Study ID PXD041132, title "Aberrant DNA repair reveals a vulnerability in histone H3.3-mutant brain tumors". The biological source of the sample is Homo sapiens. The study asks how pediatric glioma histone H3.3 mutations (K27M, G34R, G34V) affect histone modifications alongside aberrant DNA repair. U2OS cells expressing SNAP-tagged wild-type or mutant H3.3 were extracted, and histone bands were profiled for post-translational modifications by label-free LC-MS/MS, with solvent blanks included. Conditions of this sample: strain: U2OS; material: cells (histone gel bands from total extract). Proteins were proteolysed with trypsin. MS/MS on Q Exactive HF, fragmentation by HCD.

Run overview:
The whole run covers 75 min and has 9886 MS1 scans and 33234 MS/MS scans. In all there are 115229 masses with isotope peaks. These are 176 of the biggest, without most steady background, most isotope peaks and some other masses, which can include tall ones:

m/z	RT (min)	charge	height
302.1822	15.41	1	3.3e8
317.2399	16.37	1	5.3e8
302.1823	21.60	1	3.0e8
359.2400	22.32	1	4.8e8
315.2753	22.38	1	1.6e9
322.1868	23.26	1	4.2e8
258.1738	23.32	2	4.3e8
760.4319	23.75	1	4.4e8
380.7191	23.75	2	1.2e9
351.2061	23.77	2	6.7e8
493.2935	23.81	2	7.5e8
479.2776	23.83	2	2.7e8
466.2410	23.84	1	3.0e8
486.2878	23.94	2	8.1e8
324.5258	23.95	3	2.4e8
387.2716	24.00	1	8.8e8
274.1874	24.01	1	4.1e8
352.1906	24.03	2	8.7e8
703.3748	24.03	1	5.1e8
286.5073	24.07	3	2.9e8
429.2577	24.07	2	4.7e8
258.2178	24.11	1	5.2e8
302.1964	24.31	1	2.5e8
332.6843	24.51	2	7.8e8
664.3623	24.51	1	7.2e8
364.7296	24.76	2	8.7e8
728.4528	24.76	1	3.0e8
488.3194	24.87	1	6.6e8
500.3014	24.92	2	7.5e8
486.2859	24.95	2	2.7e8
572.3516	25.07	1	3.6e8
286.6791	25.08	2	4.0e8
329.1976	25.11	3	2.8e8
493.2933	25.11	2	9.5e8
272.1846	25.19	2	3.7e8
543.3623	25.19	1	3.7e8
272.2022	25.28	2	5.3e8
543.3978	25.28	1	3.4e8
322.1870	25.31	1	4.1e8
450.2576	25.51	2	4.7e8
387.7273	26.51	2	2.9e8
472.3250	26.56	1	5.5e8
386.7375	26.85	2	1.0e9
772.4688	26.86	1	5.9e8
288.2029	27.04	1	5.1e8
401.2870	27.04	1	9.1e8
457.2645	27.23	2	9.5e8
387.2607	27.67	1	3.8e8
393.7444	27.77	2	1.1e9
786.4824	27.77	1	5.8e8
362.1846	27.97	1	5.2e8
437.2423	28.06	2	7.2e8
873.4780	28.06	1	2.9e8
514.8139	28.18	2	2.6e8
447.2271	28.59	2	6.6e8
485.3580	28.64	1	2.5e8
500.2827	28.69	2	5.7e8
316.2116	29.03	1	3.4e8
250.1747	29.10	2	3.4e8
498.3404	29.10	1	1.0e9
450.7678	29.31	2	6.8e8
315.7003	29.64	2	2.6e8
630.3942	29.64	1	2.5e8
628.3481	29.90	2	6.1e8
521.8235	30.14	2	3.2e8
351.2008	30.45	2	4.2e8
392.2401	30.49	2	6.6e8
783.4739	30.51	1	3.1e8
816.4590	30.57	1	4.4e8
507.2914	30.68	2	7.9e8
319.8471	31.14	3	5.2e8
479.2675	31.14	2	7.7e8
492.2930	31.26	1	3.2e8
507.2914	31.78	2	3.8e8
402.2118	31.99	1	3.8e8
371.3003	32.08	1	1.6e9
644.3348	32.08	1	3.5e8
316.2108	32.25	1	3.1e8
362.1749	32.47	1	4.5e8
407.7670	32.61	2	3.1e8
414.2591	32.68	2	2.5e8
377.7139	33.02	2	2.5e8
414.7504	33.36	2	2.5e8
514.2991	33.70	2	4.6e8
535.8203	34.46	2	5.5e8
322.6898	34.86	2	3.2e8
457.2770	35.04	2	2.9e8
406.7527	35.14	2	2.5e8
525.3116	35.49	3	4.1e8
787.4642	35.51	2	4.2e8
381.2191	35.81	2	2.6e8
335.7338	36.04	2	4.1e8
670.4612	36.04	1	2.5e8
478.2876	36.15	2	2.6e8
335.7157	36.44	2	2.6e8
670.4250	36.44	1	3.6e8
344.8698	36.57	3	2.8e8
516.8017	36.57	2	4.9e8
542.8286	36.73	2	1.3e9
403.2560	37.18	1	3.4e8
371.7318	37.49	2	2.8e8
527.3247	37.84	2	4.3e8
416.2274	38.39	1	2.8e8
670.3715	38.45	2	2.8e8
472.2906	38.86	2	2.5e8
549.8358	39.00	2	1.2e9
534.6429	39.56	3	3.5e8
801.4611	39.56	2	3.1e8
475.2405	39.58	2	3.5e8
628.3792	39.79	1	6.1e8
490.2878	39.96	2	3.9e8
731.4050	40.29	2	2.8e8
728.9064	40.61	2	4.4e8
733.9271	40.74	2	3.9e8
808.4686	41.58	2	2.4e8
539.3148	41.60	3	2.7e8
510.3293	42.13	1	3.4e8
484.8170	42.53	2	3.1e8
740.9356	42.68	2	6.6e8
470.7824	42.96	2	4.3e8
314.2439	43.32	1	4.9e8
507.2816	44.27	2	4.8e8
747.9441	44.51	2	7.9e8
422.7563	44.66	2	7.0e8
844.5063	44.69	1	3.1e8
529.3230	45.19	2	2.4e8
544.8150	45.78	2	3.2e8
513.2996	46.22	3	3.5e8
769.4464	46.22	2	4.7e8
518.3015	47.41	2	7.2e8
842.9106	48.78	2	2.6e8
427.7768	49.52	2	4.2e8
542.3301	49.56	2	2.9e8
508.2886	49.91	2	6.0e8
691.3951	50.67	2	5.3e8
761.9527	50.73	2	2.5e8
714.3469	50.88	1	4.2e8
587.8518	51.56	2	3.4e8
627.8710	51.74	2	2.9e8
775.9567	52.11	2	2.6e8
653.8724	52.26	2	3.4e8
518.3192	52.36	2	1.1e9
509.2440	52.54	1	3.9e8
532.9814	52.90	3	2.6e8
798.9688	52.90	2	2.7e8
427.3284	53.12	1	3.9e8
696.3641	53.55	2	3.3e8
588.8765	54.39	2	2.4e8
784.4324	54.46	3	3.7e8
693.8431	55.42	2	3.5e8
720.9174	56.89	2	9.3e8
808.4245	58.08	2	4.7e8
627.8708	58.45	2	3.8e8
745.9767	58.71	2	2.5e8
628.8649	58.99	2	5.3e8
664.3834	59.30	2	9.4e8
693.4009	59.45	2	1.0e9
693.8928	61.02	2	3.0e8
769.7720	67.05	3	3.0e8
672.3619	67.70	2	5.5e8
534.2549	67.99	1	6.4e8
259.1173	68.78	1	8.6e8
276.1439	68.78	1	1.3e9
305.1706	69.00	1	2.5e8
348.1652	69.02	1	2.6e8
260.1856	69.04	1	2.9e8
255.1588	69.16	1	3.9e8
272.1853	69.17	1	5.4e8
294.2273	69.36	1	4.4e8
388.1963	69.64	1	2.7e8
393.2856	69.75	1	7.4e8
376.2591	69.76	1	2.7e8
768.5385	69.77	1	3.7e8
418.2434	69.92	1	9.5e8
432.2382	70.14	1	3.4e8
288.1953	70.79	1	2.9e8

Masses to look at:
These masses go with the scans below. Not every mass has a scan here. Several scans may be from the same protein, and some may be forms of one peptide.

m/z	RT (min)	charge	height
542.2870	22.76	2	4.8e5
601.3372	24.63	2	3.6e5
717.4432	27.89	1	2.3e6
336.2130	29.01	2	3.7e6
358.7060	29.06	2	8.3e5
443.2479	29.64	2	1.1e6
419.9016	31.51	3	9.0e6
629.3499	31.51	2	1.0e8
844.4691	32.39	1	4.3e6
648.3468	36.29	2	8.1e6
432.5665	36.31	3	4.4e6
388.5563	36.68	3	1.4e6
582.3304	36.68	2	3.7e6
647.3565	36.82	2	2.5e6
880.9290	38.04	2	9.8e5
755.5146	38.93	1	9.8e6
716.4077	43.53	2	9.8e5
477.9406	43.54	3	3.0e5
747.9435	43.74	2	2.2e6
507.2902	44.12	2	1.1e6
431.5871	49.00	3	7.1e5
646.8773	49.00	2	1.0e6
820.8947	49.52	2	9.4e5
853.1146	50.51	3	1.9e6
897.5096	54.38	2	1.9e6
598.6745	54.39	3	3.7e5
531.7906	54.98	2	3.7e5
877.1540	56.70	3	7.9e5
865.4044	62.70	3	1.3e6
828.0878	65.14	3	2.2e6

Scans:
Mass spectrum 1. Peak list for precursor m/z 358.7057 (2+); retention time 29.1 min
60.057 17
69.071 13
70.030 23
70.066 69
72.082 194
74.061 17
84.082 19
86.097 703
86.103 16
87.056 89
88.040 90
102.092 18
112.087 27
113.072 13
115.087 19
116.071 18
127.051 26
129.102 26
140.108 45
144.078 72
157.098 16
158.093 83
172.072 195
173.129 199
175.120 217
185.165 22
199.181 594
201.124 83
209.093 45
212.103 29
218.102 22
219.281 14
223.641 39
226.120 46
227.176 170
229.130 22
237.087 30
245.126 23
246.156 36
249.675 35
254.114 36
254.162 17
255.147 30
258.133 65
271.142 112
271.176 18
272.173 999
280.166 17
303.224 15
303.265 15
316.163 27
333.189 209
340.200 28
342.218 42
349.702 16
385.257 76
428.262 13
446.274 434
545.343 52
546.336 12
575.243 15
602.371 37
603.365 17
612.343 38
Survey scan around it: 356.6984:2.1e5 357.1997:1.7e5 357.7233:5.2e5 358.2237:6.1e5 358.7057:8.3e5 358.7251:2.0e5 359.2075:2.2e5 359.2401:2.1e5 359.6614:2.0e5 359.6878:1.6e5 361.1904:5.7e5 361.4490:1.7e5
Assignment: NGVISAR, firm
Protein: Activating signal cointegrator 1 complex subunit 1 (ASCC1, Q8N9N2) (or a close relative)
Assignments:
  175.120 y1 +R
  246.156 y2 +A
  333.189 y3 +S
  446.274 y4 +I
  223.641 y4++
  545.343 y5 +V
  602.371 y6 +G
  172.072 b2 +NG
  271.142 b3 +V
  158.093 y1-NH3
  229.130 y2-NH3
  316.163 y3-NH3
  428.262 y4-H2O
  254.114 b3-NH3
  87.056 a1
  144.078 a2
  349.702 precursor-H2O++
  129.102 internal GV-CO
  157.098 internal GV
  173.129 internal IS-CO
  201.124 internal IS
  72.082 Imm-V
  86.097 Imm-L/I
  112.087 Imm-R-NH3

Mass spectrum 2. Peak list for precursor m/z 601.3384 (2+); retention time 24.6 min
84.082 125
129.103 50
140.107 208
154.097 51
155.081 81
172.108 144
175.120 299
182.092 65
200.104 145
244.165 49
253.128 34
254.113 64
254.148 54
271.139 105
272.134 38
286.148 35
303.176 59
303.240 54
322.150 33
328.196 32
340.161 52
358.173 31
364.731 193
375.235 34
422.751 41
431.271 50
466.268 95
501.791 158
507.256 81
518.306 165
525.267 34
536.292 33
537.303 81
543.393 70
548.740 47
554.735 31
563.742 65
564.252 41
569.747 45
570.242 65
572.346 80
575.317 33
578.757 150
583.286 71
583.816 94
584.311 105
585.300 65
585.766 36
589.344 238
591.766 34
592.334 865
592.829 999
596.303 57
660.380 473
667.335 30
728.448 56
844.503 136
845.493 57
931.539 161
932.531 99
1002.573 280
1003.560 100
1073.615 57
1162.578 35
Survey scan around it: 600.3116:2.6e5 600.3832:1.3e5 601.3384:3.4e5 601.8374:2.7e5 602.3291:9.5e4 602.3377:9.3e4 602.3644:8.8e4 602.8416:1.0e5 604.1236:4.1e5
Assignment: QAASK[+56.0262]AASKQR, good
Protein: Nuclear ubiquitous casein and cyclin-dependent kinase substrate 1 (NUCKS1, Q9H1E3)
Assignments:
  175.120 y1 +R
  303.176 y2 +Q
  431.271 y3 +K
  518.306 y4 +S
  589.344 y5 +A
  660.380 y6 +A
  844.503 y7 +K[+56.0262]
  422.751 y7++
  931.539 y8 +S
  466.268 y8++
  1002.573 y9 +A
  501.791 y9++
  1073.615 y10 +A
  537.303 y10++
  200.104 b2 +QA
  271.139 b3 +A
  358.173 b4 +S
  286.148 y2-NH3
  182.092 b2-H2O
  253.128 b3-H2O
  254.113 b3-NH3
  340.161 b4-H2O
  525.267 b5-NH3
  596.303 b6-NH3
  667.335 b7-NH3
  172.108 a2
  592.334 precursor-H2O++
  592.829 precursor-NH3++
  84.082 Imm-K-NH3

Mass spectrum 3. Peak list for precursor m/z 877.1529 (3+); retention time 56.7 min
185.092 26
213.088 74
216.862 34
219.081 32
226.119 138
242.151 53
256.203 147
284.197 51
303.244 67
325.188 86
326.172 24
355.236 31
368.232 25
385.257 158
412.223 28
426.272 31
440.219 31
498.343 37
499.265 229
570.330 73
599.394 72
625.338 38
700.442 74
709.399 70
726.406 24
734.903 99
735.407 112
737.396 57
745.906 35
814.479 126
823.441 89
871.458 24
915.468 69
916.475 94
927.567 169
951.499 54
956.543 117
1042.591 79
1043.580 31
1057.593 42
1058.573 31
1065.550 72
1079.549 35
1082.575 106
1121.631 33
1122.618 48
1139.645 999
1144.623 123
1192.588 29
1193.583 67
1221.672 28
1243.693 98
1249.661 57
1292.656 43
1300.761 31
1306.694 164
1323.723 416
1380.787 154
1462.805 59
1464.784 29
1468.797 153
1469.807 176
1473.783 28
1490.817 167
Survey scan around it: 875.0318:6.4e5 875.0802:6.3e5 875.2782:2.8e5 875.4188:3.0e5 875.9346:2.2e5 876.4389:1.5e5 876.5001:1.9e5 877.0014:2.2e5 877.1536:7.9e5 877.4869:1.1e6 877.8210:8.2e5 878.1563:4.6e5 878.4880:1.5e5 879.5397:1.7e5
Assignment: LRNDPLNQNK[+56.0262]GK[+56.0262]PDLNTTLPIR, good
Protein: Methyl-CpG-binding domain protein 2 (MBD2, Q9UBB5)
Assignments:
  385.257 y3 +PIR
  498.343 y4 +L
  599.394 y5 +T
  700.442 y6 +T
  814.479 y7 +N
  927.567 y8 +L
  1042.591 y9 +D
  1139.645 y10 +P
  570.330 y10++
  1380.787 y12 +GK[+56.0262]
  499.265 b4
  709.399 b6 +PL
  823.441 b7 +N
  412.223 b7++
  951.499 b8 +Q
  1065.550 b9 +N
  1249.661 b10 +K[+56.0262]
  625.338 b10++
  1306.694 b11 +G
  1490.817 b12 +K[+56.0262]
  745.906 b12++
  368.232 y3-NH3
  1121.631 y10-H2O
  1122.618 y10-NH3
  1057.593 y18-NH3++
  1473.783 b12-NH3
  737.396 b12-NH3++
  1221.672 a10
  185.092 internal DP-CO
  213.088 internal DP
  242.151 internal K[+56.0262]G
  325.188 internal PLN
  326.172 internal DPL
  426.272 internal K[+56.0262]GK[+56.0262]
  440.219 internal NDPL

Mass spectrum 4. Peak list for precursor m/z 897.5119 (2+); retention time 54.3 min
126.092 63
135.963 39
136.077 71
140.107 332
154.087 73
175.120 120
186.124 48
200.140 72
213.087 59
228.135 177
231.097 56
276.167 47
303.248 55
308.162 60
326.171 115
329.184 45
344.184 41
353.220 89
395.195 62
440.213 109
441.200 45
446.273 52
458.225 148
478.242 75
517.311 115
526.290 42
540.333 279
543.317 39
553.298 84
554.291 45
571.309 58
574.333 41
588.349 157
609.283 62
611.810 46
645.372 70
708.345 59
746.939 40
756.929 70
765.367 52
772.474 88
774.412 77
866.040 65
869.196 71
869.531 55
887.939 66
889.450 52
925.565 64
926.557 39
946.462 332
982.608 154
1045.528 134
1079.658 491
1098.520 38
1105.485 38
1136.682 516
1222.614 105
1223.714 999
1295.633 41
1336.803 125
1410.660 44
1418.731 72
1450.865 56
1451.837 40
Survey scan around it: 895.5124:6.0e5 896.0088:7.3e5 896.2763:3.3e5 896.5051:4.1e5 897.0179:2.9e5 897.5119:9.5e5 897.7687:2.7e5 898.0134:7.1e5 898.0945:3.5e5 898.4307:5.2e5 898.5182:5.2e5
Assignment: ETLNISGPPLK[+56.0262]AGK[+56.0262]TR, good
Protein: Cytosol aminopeptidase (LAP3, P28838)
Assignments:
  175.120 y1 +R
  276.167 y2 +T
  517.311 y4 +GK[+56.0262]
  588.349 y5 +A
  772.474 y6 +K[+56.0262]
  982.608 y8 +PL
  1079.658 y9 +P
  540.333 y9++
  1136.682 y10 +G
  1223.714 y11 +S
  1336.803 y12 +I
  231.097 b2 +ET
  344.184 b3 +L
  458.225 b4 +N
  571.309 b5 +I
  213.087 b2-H2O
  326.171 b3-H2O
  440.213 b4-H2O
  441.200 b4-NH3
  553.298 b5-H2O
  554.291 b5-NH3
  543.317 a5
  200.140 internal LN-CO
  228.135 internal LN
  329.184 internal TLN

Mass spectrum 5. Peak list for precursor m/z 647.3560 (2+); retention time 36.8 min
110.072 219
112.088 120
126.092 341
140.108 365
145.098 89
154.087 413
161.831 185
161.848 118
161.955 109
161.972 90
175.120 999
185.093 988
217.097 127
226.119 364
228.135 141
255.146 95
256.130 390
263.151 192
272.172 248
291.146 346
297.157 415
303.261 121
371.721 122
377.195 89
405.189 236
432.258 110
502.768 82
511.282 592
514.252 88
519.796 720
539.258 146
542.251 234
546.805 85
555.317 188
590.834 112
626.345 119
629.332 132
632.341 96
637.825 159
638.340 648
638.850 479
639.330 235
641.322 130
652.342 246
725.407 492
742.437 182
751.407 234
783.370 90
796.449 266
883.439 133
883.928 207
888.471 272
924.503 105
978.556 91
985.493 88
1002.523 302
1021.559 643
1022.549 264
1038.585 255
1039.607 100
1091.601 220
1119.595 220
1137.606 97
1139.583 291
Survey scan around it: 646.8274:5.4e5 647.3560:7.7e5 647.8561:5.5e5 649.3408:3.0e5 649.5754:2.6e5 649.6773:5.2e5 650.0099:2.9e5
Assignment: [+42.0106]-AAAPQAPGRGSLR, good
Protein: Ribonuclease P protein subunit p38 (RPP38, P78345)
Assignments:
  175.120 y1 +R
  432.258 y4 +GSL
  742.437 y7 +PGR
  371.721 y7++
  1038.585 y10 +PQA
  519.796 y10++
  555.317 y11++ +A
  590.834 y12++ +A
  185.093 b2 +[+42.0106]-AA
  256.130 b3 +A
  1119.595 b12
  725.407 y7-NH3
  796.449 y8-NH3
  924.503 y9-NH3
  1021.559 y10-NH3
  511.282 y10-NH3++
  546.805 y11-NH3++
  228.135 a3
  1091.601 a12
  638.850 precursor-NH3++
  226.119 internal PQ
  297.157 internal APQ
  112.088 Imm-R-NH3

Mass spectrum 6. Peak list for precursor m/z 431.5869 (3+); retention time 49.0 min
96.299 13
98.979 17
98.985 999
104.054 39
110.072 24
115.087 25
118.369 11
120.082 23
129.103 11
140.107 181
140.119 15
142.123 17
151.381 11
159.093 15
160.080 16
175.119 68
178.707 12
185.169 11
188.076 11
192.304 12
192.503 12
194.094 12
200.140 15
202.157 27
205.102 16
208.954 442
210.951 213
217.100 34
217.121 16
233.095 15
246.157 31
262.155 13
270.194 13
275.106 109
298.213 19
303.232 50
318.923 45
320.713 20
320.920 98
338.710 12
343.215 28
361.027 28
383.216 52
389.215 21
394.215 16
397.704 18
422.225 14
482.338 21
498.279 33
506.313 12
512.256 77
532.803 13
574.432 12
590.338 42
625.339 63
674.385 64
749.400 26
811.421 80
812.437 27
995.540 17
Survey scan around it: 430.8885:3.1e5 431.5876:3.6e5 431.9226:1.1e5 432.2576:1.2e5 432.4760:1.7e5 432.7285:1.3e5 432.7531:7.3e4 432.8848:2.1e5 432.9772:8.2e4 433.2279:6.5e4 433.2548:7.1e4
Assignment: IK[+56.0262]K[+56.0262]WLEHAR, good
Protein: Delta-1-pyrroline-5-carboxylate dehydrogenase, mitochondrial (ALDH4A1, P30038)
Assignments:
  175.119 y1 +R
  246.157 y2 +A
  383.216 y3 +H
  512.256 y4 +E
  625.339 y5 +L
  811.421 y6 +W
  995.540 y7 +K[+56.0262]
  498.279 y7++
  590.338 y8++ +K[+56.0262]
  298.213 b2 +IK[+56.0262]
  482.338 b3 +K[+56.0262]
  397.704 y6-NH3++
  110.072 Imm-H
  159.093 Imm-W

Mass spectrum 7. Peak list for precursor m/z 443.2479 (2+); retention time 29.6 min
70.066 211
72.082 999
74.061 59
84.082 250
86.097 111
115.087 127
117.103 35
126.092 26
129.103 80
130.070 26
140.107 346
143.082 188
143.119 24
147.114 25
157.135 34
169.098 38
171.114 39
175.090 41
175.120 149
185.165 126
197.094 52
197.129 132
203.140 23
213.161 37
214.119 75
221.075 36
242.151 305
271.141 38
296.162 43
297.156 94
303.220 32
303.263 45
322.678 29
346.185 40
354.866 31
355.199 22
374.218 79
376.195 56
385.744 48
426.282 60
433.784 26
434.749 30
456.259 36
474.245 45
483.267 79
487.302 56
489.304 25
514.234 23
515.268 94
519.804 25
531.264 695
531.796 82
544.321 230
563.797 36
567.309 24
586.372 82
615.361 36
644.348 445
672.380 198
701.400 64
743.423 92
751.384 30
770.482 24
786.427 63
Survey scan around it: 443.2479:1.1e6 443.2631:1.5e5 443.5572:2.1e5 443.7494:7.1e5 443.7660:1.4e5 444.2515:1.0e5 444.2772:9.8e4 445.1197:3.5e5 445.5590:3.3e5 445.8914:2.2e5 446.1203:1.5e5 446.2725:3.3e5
Assignment: VNGAGLAQR, firm
Protein: Partitioning defective 6 homolog gamma (PARD6G, Q9BYG4)
Assignments:
  175.120 y1 +R
  374.218 y3 +AQ
  487.302 y4 +L
  544.321 y5 +G
  615.361 y6 +A
  672.380 y7 +G
  786.427 y8 +N
  214.119 b2 +VN
  271.141 b3 +G
  197.094 b2-NH3
  242.151 internal AGL
  72.082 Imm-V
  86.097 Imm-L/I

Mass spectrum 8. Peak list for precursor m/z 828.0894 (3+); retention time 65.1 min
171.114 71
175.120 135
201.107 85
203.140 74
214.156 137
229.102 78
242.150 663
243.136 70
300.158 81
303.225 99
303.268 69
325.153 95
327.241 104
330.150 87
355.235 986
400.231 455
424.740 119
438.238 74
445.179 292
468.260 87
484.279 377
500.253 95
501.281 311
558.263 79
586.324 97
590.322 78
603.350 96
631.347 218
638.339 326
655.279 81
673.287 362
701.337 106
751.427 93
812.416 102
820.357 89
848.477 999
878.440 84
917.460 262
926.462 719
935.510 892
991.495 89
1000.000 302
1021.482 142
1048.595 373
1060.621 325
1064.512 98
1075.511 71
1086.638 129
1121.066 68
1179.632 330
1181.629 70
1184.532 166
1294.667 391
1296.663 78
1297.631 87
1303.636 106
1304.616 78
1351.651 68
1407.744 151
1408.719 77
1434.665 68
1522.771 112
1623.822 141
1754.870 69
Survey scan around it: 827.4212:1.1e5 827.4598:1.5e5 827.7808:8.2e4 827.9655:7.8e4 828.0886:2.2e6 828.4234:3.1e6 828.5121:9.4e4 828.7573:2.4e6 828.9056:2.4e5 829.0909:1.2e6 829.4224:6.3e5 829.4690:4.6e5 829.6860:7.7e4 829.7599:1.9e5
Assignment: K[+56.0262]GLEFPMTDLDMLSPIHTPQR, fair or [+56.0262]-KGLEFPMTDLDMLSPIHTPQR, speculative
The peaks do not settle the modification site.
Protein: Target of Myb1 membrane trafficking protein (TOM1, O60784)
Assignments (top candidate):
  175.120 y1 +R
  400.231 y3 +PQ
  501.281 y4 +T
  638.339 y5 +H
  751.427 y6 +I
  848.477 y7 +P
  424.740 y7++
  935.510 y8 +S
  468.260 y8++
  1048.595 y9 +L
  1179.632 y10 +M
  590.322 y10++
  1294.667 y11 +D
  1407.744 y12 +L
  1522.771 y13 +D
  1623.822 y14 +T
  812.416 y14++
  1754.870 y15 +M
  926.462 y16++ +P
  1000.000 y17++ +F
  1064.512 y18++ +E
  1121.066 y19++ +L
  242.150 b2 +K[+56.0262]G
  355.235 b3 +L
  484.279 b4 +E
  631.347 b5 +F
  1075.511 b9
  1303.636 b11 +LD
  1434.665 b12 +M
  991.495 b17++
  917.460 y16-H2O++
  214.156 a2
  327.241 a3
  603.350 a5
  171.114 internal GL
  201.107 internal PM-CO
  229.102 internal PM
  243.136 internal LE
  300.158 internal GLE
  330.150 internal PMT
  445.179 internal PMTD
  558.263 internal PMTDL
  673.287 internal PMTDLD

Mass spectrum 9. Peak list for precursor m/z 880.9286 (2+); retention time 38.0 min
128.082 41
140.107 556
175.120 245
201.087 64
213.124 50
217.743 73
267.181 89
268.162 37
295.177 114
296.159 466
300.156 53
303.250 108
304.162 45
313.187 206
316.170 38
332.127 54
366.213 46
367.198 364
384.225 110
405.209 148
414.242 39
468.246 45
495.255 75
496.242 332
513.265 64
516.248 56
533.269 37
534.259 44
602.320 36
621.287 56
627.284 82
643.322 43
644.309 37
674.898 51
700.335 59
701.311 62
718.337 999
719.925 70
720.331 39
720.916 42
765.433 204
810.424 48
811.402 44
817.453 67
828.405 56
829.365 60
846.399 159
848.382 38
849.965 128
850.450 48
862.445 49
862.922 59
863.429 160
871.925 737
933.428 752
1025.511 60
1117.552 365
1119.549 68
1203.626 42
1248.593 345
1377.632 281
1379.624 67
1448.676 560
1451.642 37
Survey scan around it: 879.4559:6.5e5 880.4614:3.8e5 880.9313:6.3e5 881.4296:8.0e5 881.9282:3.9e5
Assignment: QK[+56.0262]AEMK[+56.0262]SQPSETER, good
Protein: Integrin alpha-3 (ITGA3, P26006)
Assignments:
  175.120 y1 +R
  304.162 y2 +E
  405.209 y3 +T
  534.259 y4 +E
  621.287 y5 +S
  718.337 y6 +P
  846.399 y7 +Q
  933.428 y8 +S
  1117.552 y9 +K[+56.0262]
  1248.593 y10 +M
  1377.632 y11 +E
  1448.676 y12 +A
  313.187 b2 +QK[+56.0262]
  384.225 b3 +A
  513.265 b4 +E
  644.309 b5 +M
  516.248 y4-H2O
  700.335 y6-H2O
  701.311 y6-NH3
  829.365 y7-NH3
  295.177 b2-H2O
  296.159 b2-NH3
  366.213 b3-H2O
  367.198 b3-NH3
  495.255 b4-H2O
  496.242 b4-NH3
  627.284 b5-NH3
  810.424 b6-H2O
  811.402 b6-NH3
  1025.511 b8-H2O
  871.925 precursor-H2O++
  201.087 internal AE
  316.170 internal MK[+56.0262]
  332.127 internal AEM

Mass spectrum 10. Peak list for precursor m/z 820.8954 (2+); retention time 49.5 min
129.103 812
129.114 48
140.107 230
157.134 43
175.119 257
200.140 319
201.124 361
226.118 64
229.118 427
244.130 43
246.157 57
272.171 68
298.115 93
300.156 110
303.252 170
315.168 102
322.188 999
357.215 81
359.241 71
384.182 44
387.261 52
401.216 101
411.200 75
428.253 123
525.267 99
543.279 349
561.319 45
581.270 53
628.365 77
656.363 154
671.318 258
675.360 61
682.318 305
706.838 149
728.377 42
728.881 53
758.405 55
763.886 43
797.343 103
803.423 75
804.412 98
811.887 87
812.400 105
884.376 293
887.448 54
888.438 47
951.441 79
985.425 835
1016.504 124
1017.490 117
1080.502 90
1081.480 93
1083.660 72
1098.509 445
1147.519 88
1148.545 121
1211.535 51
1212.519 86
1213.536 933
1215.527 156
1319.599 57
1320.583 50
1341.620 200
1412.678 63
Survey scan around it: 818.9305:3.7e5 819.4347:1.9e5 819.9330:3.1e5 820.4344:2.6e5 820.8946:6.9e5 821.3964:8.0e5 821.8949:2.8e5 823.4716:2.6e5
Assignment: DLAKDITSDTSGDFR, firm
Protein: Annexin A1 (ANXA1, P04083)
Assignments:
  175.119 y1 +R
  322.188 y2 +F
  581.270 y5 +SGD
  682.318 y6 +T
  797.343 y7 +D
  884.376 y8 +S
  985.425 y9 +T
  1098.509 y10 +I
  1213.536 y11 +D
  1341.620 y12 +K
  671.318 y12++
  1412.678 y13 +A
  706.838 y13++
  229.118 b2 +DL
  300.156 b3 +A
  428.253 b4 +K
  543.279 b5 +D
  656.363 b6 +I
  1319.599 b13
  1080.502 y10-H2O
  1081.480 y10-NH3
  525.267 b5-H2O
  201.124 a2
  628.365 a6
  811.887 precursor-H2O++
  200.140 internal AK
  244.130 internal KD
  315.168 internal AKD
  357.215 internal KDI
  129.114 Imm-R
Further peaks fit a co-eluting peptide: SGGGGLMEEM[+15.9949]NAMLAR/2 at m/z 820.37, with y2 246.157, y3 359.241, y5 561.319, y6 675.360, y8 951.441

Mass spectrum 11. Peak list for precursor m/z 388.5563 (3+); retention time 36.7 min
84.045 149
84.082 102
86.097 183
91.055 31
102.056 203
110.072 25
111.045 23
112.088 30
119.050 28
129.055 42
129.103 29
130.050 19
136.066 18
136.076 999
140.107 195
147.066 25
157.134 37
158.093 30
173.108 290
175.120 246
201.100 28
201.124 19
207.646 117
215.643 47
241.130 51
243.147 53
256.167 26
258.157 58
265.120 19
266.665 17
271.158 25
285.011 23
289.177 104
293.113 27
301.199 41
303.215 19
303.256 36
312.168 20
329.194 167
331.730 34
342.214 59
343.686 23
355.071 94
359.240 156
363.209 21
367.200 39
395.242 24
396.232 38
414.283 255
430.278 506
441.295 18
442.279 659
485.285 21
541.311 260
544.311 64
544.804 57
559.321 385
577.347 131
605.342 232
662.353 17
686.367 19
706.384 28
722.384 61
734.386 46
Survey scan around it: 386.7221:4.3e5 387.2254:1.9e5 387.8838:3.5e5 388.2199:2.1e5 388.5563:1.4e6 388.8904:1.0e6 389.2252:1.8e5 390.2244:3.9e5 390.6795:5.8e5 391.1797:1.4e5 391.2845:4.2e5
Assignment: TRALYEAK[+56.0262]R, good
Protein: Integrin alpha-3 (ITGA3, P26006)
Assignments:
  175.120 y1 +R
  359.240 y2 +K[+56.0262]
  430.278 y3 +A
  215.643 y3++
  559.321 y4 +E
  722.384 y5 +Y
  258.157 b2 +TR
  329.194 b3 +A
  442.279 b4 +L
  605.342 b5 +Y
  734.386 b6 +E
  158.093 y1-NH3
  342.214 y2-NH3
  541.311 y4-H2O
  271.158 y4-H2O++
  241.130 b2-NH3
  312.168 b3-NH3
  301.199 a3
  414.283 a4
  577.347 a5
  256.167 internal AK[+56.0262]
  265.120 internal YE-CO
  293.113 internal YE
  84.045 Imm-E-H2O
  86.097 Imm-L/I
  102.056 Imm-E
  112.088 Imm-R-NH3
  136.076 Imm-Y

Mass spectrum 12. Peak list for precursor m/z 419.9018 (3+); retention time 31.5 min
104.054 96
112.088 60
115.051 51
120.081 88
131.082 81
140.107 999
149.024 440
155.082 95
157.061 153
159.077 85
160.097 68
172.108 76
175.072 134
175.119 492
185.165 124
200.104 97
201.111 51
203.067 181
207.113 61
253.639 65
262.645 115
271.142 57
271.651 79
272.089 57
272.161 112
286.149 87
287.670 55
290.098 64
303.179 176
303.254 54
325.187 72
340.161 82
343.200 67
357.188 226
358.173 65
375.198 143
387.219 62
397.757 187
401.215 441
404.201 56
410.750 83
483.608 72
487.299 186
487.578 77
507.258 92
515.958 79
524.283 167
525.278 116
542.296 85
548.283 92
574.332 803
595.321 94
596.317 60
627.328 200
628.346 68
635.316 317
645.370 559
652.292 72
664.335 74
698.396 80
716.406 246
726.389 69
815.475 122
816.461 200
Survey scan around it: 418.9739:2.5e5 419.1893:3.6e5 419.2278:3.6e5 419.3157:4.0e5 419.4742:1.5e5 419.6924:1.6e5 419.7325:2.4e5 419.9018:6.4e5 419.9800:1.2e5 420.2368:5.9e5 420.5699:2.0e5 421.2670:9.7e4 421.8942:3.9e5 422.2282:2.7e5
Against scan 2, the neutral mass is about 56.02 Da heavier. Recurring here: scan 2's b2, b3, b4, y1 and y2. Moved by the same mass: scan 2's y3 to 487.299, y4 to 574.332, y5 to 645.370, y6 to 716.406.
Assignment: QAASK[+56.0262]AASK[+56.0262]QR, good
Protein: Nuclear ubiquitous casein and cyclin-dependent kinase substrate 1 (NUCKS1, Q9H1E3)
Assignments:
  175.119 y1 +R
  303.179 y2 +Q
  487.299 y3 +K[+56.0262]
  574.332 y4 +S
  287.670 y4++
  645.370 y5 +A
  716.406 y6 +A
  200.104 b2 +QA
  271.142 b3 +A
  358.173 b4 +S
  542.296 b5 +K[+56.0262]
  271.651 b5++
  286.149 y2-NH3
  628.346 y5-NH3
  698.396 y6-H2O
  340.161 b4-H2O
  524.283 b5-H2O
  262.645 b5-H2O++
  595.321 b6-H2O
  172.108 a2
  325.187 internal ASK[+56.0262]-H2O
  343.200 internal ASK[+56.0262]
  112.088 Imm-R-NH3

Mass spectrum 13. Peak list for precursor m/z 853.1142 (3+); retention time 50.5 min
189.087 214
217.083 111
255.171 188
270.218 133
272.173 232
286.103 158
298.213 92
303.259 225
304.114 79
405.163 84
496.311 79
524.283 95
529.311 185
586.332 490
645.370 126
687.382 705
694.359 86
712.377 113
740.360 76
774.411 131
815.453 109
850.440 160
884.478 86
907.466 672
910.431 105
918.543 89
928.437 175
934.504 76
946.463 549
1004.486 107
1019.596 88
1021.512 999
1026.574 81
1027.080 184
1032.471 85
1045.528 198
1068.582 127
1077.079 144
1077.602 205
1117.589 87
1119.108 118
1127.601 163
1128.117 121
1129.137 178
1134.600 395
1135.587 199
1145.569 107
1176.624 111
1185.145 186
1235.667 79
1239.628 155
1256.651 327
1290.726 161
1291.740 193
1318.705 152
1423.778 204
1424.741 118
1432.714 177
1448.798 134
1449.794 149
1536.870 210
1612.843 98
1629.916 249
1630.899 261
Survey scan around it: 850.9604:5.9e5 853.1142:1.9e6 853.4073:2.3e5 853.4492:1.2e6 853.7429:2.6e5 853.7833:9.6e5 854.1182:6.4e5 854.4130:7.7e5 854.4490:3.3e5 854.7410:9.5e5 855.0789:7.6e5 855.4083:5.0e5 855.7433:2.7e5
Assignment: STDTTK[+56.0262]THPTIK[+56.0262]INGYTGPGTVR, good
Protein: Transcription factor p65 (RELA, Q04206)
Assignments:
  529.311 y5
  586.332 y6 +G
  687.382 y7 +T
  850.440 y8 +Y
  907.466 y9 +G
  1021.512 y10 +N
  1134.600 y11 +I
  1318.705 y12 +K[+56.0262]
  1629.916 y15 +PTI
  815.453 y15++
  934.504 y17++ +TH
  1026.574 y18++ +K[+56.0262]
  1077.079 y19++ +T
  1127.601 y20++ +T
  1185.145 y21++ +D
  1235.667 y22++ +T
  189.087 b2 +ST
  304.114 b3 +D
  405.163 b4 +T
  928.437 b8
  1239.628 b11 +PTI
  712.377 b12++ +K[+56.0262]
  1004.486 y10-NH3
  1068.582 y19-NH3++
  1119.108 y20-NH3++
  1176.624 y21-NH3++
  286.103 b3-H2O
  910.431 b8-H2O
  217.083 internal TD
  270.218 internal IK[+56.0262]-CO
  298.213 internal IK[+56.0262]
  496.311 internal PTIK[+56.0262]
  524.283 internal TK[+56.0262]TH
  1027.080 y18++ 13C

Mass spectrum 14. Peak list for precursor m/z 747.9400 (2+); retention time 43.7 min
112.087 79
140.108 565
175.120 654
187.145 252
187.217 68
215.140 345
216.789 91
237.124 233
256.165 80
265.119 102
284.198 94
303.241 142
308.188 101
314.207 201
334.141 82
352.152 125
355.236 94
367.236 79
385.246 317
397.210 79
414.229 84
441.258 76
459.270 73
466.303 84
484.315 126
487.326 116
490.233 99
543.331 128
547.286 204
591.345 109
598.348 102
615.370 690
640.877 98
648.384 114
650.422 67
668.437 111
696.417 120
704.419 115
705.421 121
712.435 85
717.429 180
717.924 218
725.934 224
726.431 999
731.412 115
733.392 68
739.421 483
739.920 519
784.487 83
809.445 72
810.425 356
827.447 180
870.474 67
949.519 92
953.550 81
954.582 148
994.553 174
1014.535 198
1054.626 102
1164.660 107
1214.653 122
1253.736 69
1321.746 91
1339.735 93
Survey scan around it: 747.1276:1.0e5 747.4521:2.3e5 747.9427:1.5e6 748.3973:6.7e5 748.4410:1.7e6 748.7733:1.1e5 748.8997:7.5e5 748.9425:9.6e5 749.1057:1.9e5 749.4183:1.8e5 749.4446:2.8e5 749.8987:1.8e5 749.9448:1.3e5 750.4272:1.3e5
Assignment: TLVAVK[+56.0262]PDGVQRR, good
Protein: Nucleoside diphosphate kinase, mitochondrial (NME4, O00746)
Assignments:
  175.120 y1 +R
  615.370 y5
  827.447 y7 +PD
  414.229 y7++
  591.345 y10++ +AVK[+56.0262]
  640.877 y11++ +V
  215.140 b2 +TL
  314.207 b3 +V
  385.246 b4 +A
  484.315 b5 +V
  668.437 b6 +K[+56.0262]
  1164.660 b11
  598.348 y5-NH3
  809.445 y7-H2O
  810.425 y7-NH3
  994.553 y8-NH3
  367.236 b4-H2O
  466.303 b5-H2O
  650.422 b6-H2O
  187.145 a2
  284.198 internal VK[+56.0262]
  355.236 internal AVK[+56.0262]
  397.210 internal K[+56.0262]PD
  441.258 internal GVQR
  112.087 Imm-R-NH3

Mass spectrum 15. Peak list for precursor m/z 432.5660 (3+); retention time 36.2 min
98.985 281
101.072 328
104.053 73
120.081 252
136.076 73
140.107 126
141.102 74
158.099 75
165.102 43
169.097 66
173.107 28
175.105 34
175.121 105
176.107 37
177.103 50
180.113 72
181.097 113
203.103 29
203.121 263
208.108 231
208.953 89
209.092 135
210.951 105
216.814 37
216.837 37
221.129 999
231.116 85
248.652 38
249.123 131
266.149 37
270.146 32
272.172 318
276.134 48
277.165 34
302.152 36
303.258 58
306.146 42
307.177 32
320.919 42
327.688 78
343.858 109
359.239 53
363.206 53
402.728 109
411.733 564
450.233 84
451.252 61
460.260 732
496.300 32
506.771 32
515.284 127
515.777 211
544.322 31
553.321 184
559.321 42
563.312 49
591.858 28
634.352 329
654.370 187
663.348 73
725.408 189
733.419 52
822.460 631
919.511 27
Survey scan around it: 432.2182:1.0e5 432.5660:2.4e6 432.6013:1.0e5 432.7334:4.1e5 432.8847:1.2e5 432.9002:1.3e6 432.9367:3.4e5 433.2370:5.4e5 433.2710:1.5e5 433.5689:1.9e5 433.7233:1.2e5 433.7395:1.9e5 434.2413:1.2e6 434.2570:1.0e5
Assignment: TFQPPATGHK[+56.0262]R, good
Protein: Gasdermin-D (GSDMD, P57764)
Assignments:
  175.121 y1 +R
  359.239 y2 +K[+56.0262]
  496.300 y3 +H
  248.652 y3++
  553.321 y4 +G
  277.165 y4++
  654.370 y5 +T
  327.688 y5++
  725.408 y6 +A
  363.206 y6++
  822.460 y7 +P
  411.733 y7++
  919.511 y8 +P
  460.260 y8++
  307.177 y8+++
  249.123 b2 +TF
  402.728 y7-H2O++
  451.252 y8-H2O++
  515.284 y9-H2O++
  515.777 y9-NH3++
  231.116 b2-H2O
  221.129 a2
  141.102 internal PA-CO
  169.097 internal PA
  266.149 internal PPA
  270.146 internal PAT
  276.134 internal FQ
  101.072 Imm-Q
  120.081 Imm-F

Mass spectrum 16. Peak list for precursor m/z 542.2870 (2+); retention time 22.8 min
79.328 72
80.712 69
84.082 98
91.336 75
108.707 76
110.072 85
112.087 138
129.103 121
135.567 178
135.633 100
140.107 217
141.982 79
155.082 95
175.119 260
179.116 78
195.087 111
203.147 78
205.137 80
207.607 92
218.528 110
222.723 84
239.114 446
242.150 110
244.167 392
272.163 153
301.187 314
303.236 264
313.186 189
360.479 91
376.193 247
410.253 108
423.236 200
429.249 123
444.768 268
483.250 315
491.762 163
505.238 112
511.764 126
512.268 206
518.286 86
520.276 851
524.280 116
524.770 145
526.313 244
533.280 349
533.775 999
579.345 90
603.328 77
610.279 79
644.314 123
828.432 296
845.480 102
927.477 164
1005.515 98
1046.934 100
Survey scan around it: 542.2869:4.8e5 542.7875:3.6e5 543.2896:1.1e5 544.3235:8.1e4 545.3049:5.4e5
Assignment: THK[+56.0262]REGSGR, good
Protein: Gasdermin-D (GSDMD, P57764)
Assignments:
  175.119 y1 +R
  376.193 y4 +GSG
  505.238 y5 +E
  491.762 y8++ +HK[+56.0262]R
  239.114 b2 +TH
  423.236 b3 +K[+56.0262]
  644.314 y6-NH3
  828.432 y7-NH3
  483.250 y8-NH3++
  533.280 precursor-H2O++
  533.775 precursor-NH3++
  110.072 Imm-H
  112.087 Imm-R-NH3

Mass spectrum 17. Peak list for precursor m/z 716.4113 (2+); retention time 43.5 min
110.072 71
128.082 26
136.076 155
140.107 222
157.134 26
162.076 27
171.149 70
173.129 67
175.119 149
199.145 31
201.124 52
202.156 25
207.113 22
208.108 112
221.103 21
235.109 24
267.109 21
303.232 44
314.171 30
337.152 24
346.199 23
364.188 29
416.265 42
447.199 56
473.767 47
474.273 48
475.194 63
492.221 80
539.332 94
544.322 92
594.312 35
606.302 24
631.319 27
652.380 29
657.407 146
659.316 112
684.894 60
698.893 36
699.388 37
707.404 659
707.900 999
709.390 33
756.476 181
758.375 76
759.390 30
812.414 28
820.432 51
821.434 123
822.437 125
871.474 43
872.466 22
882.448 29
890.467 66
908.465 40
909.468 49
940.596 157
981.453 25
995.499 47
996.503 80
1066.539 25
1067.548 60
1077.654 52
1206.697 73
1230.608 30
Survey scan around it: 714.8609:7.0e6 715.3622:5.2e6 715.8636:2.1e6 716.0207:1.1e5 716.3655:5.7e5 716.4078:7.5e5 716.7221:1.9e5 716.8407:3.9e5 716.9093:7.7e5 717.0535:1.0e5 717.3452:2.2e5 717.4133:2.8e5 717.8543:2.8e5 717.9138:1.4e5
Assignment: QPEHK[+56.0262]VLQQLR, good
Protein: Gasdermin-D (GSDMD, P57764)
Assignments:
  175.119 y1 +R
  416.265 y3 +QL
  544.322 y4 +Q
  657.407 y5 +L
  756.476 y6 +V
  940.596 y7 +K[+56.0262]
  1077.654 y8 +H
  539.332 y8++
  1206.697 y9 +E
  652.380 y10++ +P
  492.221 b4
  208.108 b2-H2O
  337.152 b3-H2O
  475.194 b4-NH3
  659.316 b5-NH3
  871.474 b7-NH3
  707.404 precursor-H2O++
  707.900 precursor-NH3++
  267.109 internal EH
  110.072 Imm-H

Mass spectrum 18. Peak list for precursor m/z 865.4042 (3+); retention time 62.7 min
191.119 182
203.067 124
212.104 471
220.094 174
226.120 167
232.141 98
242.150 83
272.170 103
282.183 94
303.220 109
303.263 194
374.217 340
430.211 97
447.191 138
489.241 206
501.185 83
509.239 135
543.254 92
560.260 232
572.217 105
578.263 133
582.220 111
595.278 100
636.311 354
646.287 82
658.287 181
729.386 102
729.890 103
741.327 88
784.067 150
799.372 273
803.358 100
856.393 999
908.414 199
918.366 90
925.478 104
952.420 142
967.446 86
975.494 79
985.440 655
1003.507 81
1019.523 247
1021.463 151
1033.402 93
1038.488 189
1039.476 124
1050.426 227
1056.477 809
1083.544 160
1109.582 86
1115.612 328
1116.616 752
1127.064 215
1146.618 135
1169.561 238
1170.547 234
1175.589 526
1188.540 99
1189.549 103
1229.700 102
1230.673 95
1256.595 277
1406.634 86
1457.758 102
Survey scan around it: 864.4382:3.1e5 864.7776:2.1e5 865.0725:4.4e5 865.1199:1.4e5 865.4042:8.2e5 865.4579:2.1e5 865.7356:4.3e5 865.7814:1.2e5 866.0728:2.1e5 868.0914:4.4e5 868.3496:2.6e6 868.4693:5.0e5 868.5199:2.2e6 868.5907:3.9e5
Assignment: AFPNPYADYNK[+56.0262]SLAEGYFDAAGR picked at isotope +1, fair or AFPNPYADYN[+0.9840]K[+56.0262]SLAEGYFDAAGR, speculative
A deamidated peptide is hard to tell from a heavier isotope of the unmodified one.
Protein: Glutathione S-transferase LANCL1 (LANCL1, O43813)
Assignments (top candidate):
  232.141 y2 +GR
  374.217 y4 +AA
  489.241 y5 +D
  636.311 y6 +F
  799.372 y7 +Y
  856.393 y8 +G
  985.440 y9 +E
  1056.477 y10 +A
  1169.561 y11 +L
  1256.595 y12 +S
  430.211 b4
  908.414 y16-NH3++
  1406.634 b12-H2O
  191.119 a2
  447.191 internal PYAD
  543.254 internal PNPYA
  658.287 internal PNPYAD

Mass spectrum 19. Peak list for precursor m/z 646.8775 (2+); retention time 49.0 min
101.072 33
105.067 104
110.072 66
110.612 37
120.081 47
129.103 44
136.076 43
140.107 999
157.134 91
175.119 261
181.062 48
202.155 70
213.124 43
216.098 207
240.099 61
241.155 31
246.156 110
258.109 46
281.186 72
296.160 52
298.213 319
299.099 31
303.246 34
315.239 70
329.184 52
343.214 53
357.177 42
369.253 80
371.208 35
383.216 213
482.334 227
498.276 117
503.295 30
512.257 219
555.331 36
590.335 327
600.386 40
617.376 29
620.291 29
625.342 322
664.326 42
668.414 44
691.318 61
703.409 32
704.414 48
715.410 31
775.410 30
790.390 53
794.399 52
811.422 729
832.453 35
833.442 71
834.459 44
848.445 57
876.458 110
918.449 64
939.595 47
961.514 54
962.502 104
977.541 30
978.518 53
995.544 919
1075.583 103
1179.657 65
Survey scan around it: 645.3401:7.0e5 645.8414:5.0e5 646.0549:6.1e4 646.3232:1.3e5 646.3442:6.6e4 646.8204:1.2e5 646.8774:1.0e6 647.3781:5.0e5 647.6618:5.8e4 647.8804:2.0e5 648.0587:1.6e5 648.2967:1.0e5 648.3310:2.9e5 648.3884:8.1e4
The same neutral mass as scan 6, at another charge and at about the same time. Recurring here: that scan's y2, y3, y4, y5, y6, y7, y7++ and y8++.
Assignment: IK[+56.0262]K[+56.0262]WLEHAR, good
Protein: Delta-1-pyrroline-5-carboxylate dehydrogenase, mitochondrial (ALDH4A1, P30038)
Assignments:
  175.119 y1 +R
  246.156 y2 +A
  383.216 y3 +H
  512.257 y4 +E
  625.342 y5 +L
  811.422 y6 +W
  995.544 y7 +K[+56.0262]
  498.276 y7++
  1179.657 y8 +K[+56.0262]
  590.335 y8++
  298.213 b2 +IK[+56.0262]
  482.334 b3 +K[+56.0262]
  668.414 b4 +W
  794.399 y6-NH3
  977.541 y7-H2O
  978.518 y7-NH3
  281.186 b2-NH3
  343.214 internal K[+56.0262]W-CO
  371.208 internal K[+56.0262]W
  555.331 internal K[+56.0262]K[+56.0262]W
  110.072 Imm-H

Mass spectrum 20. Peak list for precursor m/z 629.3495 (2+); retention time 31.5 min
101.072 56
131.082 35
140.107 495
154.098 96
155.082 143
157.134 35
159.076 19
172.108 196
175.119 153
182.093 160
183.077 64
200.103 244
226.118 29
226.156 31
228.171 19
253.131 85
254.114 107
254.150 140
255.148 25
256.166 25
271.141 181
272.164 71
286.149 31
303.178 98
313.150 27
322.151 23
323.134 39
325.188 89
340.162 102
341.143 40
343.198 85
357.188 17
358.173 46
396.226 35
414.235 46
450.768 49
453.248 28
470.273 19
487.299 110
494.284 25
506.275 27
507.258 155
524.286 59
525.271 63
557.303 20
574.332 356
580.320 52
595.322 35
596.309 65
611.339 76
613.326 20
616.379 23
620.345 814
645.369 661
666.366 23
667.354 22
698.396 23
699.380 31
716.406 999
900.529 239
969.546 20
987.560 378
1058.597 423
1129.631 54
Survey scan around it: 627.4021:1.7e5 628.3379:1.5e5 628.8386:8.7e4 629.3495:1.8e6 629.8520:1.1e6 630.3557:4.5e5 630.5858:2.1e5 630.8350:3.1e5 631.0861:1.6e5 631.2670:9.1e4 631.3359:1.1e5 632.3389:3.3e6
The same neutral mass as scan 12, in a different charge state and at about the same time. Shared peaks include that scan's b3, b4, y1, y2, y3, y4, y5 and y6.
Assignment: QAASK[+56.0262]AASK[+56.0262]QR, good
Protein: Nuclear ubiquitous casein and cyclin-dependent kinase substrate 1 (NUCKS1, Q9H1E3)
Assignments:
  175.119 y1 +R
  303.178 y2 +Q
  487.299 y3 +K[+56.0262]
  574.332 y4 +S
  645.369 y5 +A
  716.406 y6 +A
  900.529 y7 +K[+56.0262]
  450.768 y7++
  987.560 y8 +S
  494.284 y8++
  1058.597 y9 +A
  1129.631 y10 +A
  200.103 b2 +QA
  271.141 b3 +A
  358.173 b4 +S
  613.326 b6 +K[+56.0262]A
  286.149 y2-NH3
  470.273 y3-NH3
  557.303 y4-NH3
  698.396 y6-H2O
  699.380 y6-NH3
  969.546 y8-H2O
  182.093 b2-H2O
  183.077 b2-NH3
  253.131 b3-H2O
  254.114 b3-NH3
  340.162 b4-H2O
  341.143 b4-NH3
  524.286 b5-H2O
  525.271 b5-NH3
  595.322 b6-H2O
  596.309 b6-NH3
  101.072 a1
  172.108 a2
  620.345 precursor-H2O++
  131.082 internal AS-CO
  159.076 internal AS
  228.171 internal K[+56.0262]A-CO
  256.166 internal K[+56.0262]A
  325.188 internal ASK[+56.0262]-H2O
  343.198 internal ASK[+56.0262]
  414.235 internal AASK[+56.0262]

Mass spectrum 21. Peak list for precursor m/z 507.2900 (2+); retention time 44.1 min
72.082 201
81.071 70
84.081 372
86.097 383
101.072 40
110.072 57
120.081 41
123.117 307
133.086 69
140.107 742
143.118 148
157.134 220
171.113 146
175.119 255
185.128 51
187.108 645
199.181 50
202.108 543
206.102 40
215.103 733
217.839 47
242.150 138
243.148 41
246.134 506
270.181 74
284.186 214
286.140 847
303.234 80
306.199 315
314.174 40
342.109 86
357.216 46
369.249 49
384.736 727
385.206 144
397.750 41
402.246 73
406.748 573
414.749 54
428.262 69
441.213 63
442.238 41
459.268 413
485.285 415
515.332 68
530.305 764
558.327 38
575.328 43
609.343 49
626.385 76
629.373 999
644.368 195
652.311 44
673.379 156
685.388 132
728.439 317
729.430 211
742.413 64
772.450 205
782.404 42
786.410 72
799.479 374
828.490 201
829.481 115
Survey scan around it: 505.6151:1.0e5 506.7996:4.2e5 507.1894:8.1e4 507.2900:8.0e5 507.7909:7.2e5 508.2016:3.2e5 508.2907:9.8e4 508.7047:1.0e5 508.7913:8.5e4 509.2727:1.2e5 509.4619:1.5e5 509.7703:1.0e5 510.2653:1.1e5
Assignment: DVAVVAGGLGR, firm
Protein: V-type proton ATPase subunit S1 (ATP6AP1, Q15904)
Assignments:
  175.119 y1 +R
  402.246 y4 +GLG
  459.268 y5 +G
  530.305 y6 +A
  629.373 y7 +V
  728.439 y8 +V
  799.479 y9 +A
  215.103 b2 +DV
  286.140 b3 +A
  385.206 b4 +V
  442.238 y5-NH3
  187.108 a2
  357.216 a4
  143.118 internal VA-CO
  171.113 internal VA
  270.181 internal VAV
  369.249 internal VAVV
  72.082 Imm-V
  86.097 Imm-L/I

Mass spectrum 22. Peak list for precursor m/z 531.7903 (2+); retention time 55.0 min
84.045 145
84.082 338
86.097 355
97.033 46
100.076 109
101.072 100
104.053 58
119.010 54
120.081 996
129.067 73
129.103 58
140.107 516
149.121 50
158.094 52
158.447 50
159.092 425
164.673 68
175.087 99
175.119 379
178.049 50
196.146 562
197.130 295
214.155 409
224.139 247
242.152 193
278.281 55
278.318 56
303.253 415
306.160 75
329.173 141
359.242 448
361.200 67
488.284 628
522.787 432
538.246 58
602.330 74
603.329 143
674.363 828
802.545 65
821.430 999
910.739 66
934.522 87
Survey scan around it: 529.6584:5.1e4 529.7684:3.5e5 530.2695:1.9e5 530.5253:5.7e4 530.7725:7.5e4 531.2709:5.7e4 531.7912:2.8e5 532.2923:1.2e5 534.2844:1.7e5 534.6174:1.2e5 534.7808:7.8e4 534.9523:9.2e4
Assignment: QLFWEK[+56.0262]R, good
Protein: Methyl-CpG-binding domain protein 2 (MBD2, Q9UBB5)
Assignments:
  175.119 y1 +R
  359.242 y2 +K[+56.0262]
  488.284 y3 +E
  674.363 y4 +W
  821.430 y5 +F
  934.522 y6 +L
  242.152 b2 +QL
  158.094 y1-NH3
  329.173 y4-NH3++
  224.139 b2-H2O
  101.072 a1
  214.155 a2
  522.787 precursor-H2O++
  84.045 Imm-E-H2O
  86.097 Imm-L/I
  120.081 Imm-F
  159.092 Imm-W

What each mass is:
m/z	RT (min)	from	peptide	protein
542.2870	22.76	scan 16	THK[+56.0262]REGSGR	GSDMD
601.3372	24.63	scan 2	QAASK[+56.0262]AASKQR	NUCKS1
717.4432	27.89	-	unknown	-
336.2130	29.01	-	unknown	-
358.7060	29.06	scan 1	NGVISAR	ASCC1 (or a close relative)
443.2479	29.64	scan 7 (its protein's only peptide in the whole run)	VNGAGLAQR	PARD6G (rests on one peptide)
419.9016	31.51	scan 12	QAASK[+56.0262]AASK[+56.0262]QR	NUCKS1
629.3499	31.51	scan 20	QAASK[+56.0262]AASK[+56.0262]QR	NUCKS1
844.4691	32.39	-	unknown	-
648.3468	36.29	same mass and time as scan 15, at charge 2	TFQPPATGHK[+56.0262]R	GSDMD
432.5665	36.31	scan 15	TFQPPATGHK[+56.0262]R	GSDMD
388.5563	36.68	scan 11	TRALYEAK[+56.0262]R	ITGA3
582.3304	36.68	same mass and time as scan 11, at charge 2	TRALYEAK[+56.0262]R	ITGA3
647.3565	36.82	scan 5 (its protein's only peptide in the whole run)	[+42.0106]-AAAPQAPGRGSLR	RPP38 (rests on one peptide)
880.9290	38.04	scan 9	QK[+56.0262]AEMK[+56.0262]SQPSETER	ITGA3
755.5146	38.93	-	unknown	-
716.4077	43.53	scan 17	QPEHK[+56.0262]VLQQLR	GSDMD
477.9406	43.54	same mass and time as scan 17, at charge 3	QPEHK[+56.0262]VLQQLR	GSDMD
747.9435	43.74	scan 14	TLVAVK[+56.0262]PDGVQRR	NME4
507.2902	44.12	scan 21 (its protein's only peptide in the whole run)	DVAVVAGGLGR	ATP6AP1 (rests on one peptide)
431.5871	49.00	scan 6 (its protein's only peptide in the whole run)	IK[+56.0262]K[+56.0262]WLEHAR	ALDH4A1 (rests on one peptide)
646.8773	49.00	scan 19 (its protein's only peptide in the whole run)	IK[+56.0262]K[+56.0262]WLEHAR	ALDH4A1 (rests on one peptide)
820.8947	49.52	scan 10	DLAKDITSDTSGDFR	ANXA1
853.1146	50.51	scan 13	STDTTK[+56.0262]THPTIK[+56.0262]INGYTGPGTVR	RELA
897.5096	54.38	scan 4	ETLNISGPPLK[+56.0262]AGK[+56.0262]TR	LAP3
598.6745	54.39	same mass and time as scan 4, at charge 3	ETLNISGPPLK[+56.0262]AGK[+56.0262]TR	LAP3
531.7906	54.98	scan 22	QLFWEK[+56.0262]R	MBD2
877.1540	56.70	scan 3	LRNDPLNQNK[+56.0262]GK[+56.0262]PDLNTTLPIR	MBD2
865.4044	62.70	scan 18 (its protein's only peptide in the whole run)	AFPNPYADYNK[+56.0262]SLAEGYFDAAGR picked at isotope +1 (uncertain)	LANCL1 (rests on one peptide)
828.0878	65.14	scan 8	K[+56.0262]GLEFPMTDLDMLSPIHTPQR (site uncertain)	TOM1

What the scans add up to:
- Scans 3 and 22: 2 peptides of Methyl-CpG-binding domain protein 2 (MBD2, Q9UBB5). These scans cover residues 225-246 and 280-286 of its 411 residues.
- Scans 9 and 11: 2 peptides of Integrin alpha-3 (ITGA3, P26006). These scans cover residues 1024-1046 of its 1051 residues.
- Scans 15, 16 and 17: 3 peptides of Gasdermin-D (GSDMD, P57764). These scans cover residues 141-151, 175-183 and 239-249 of its 484 residues.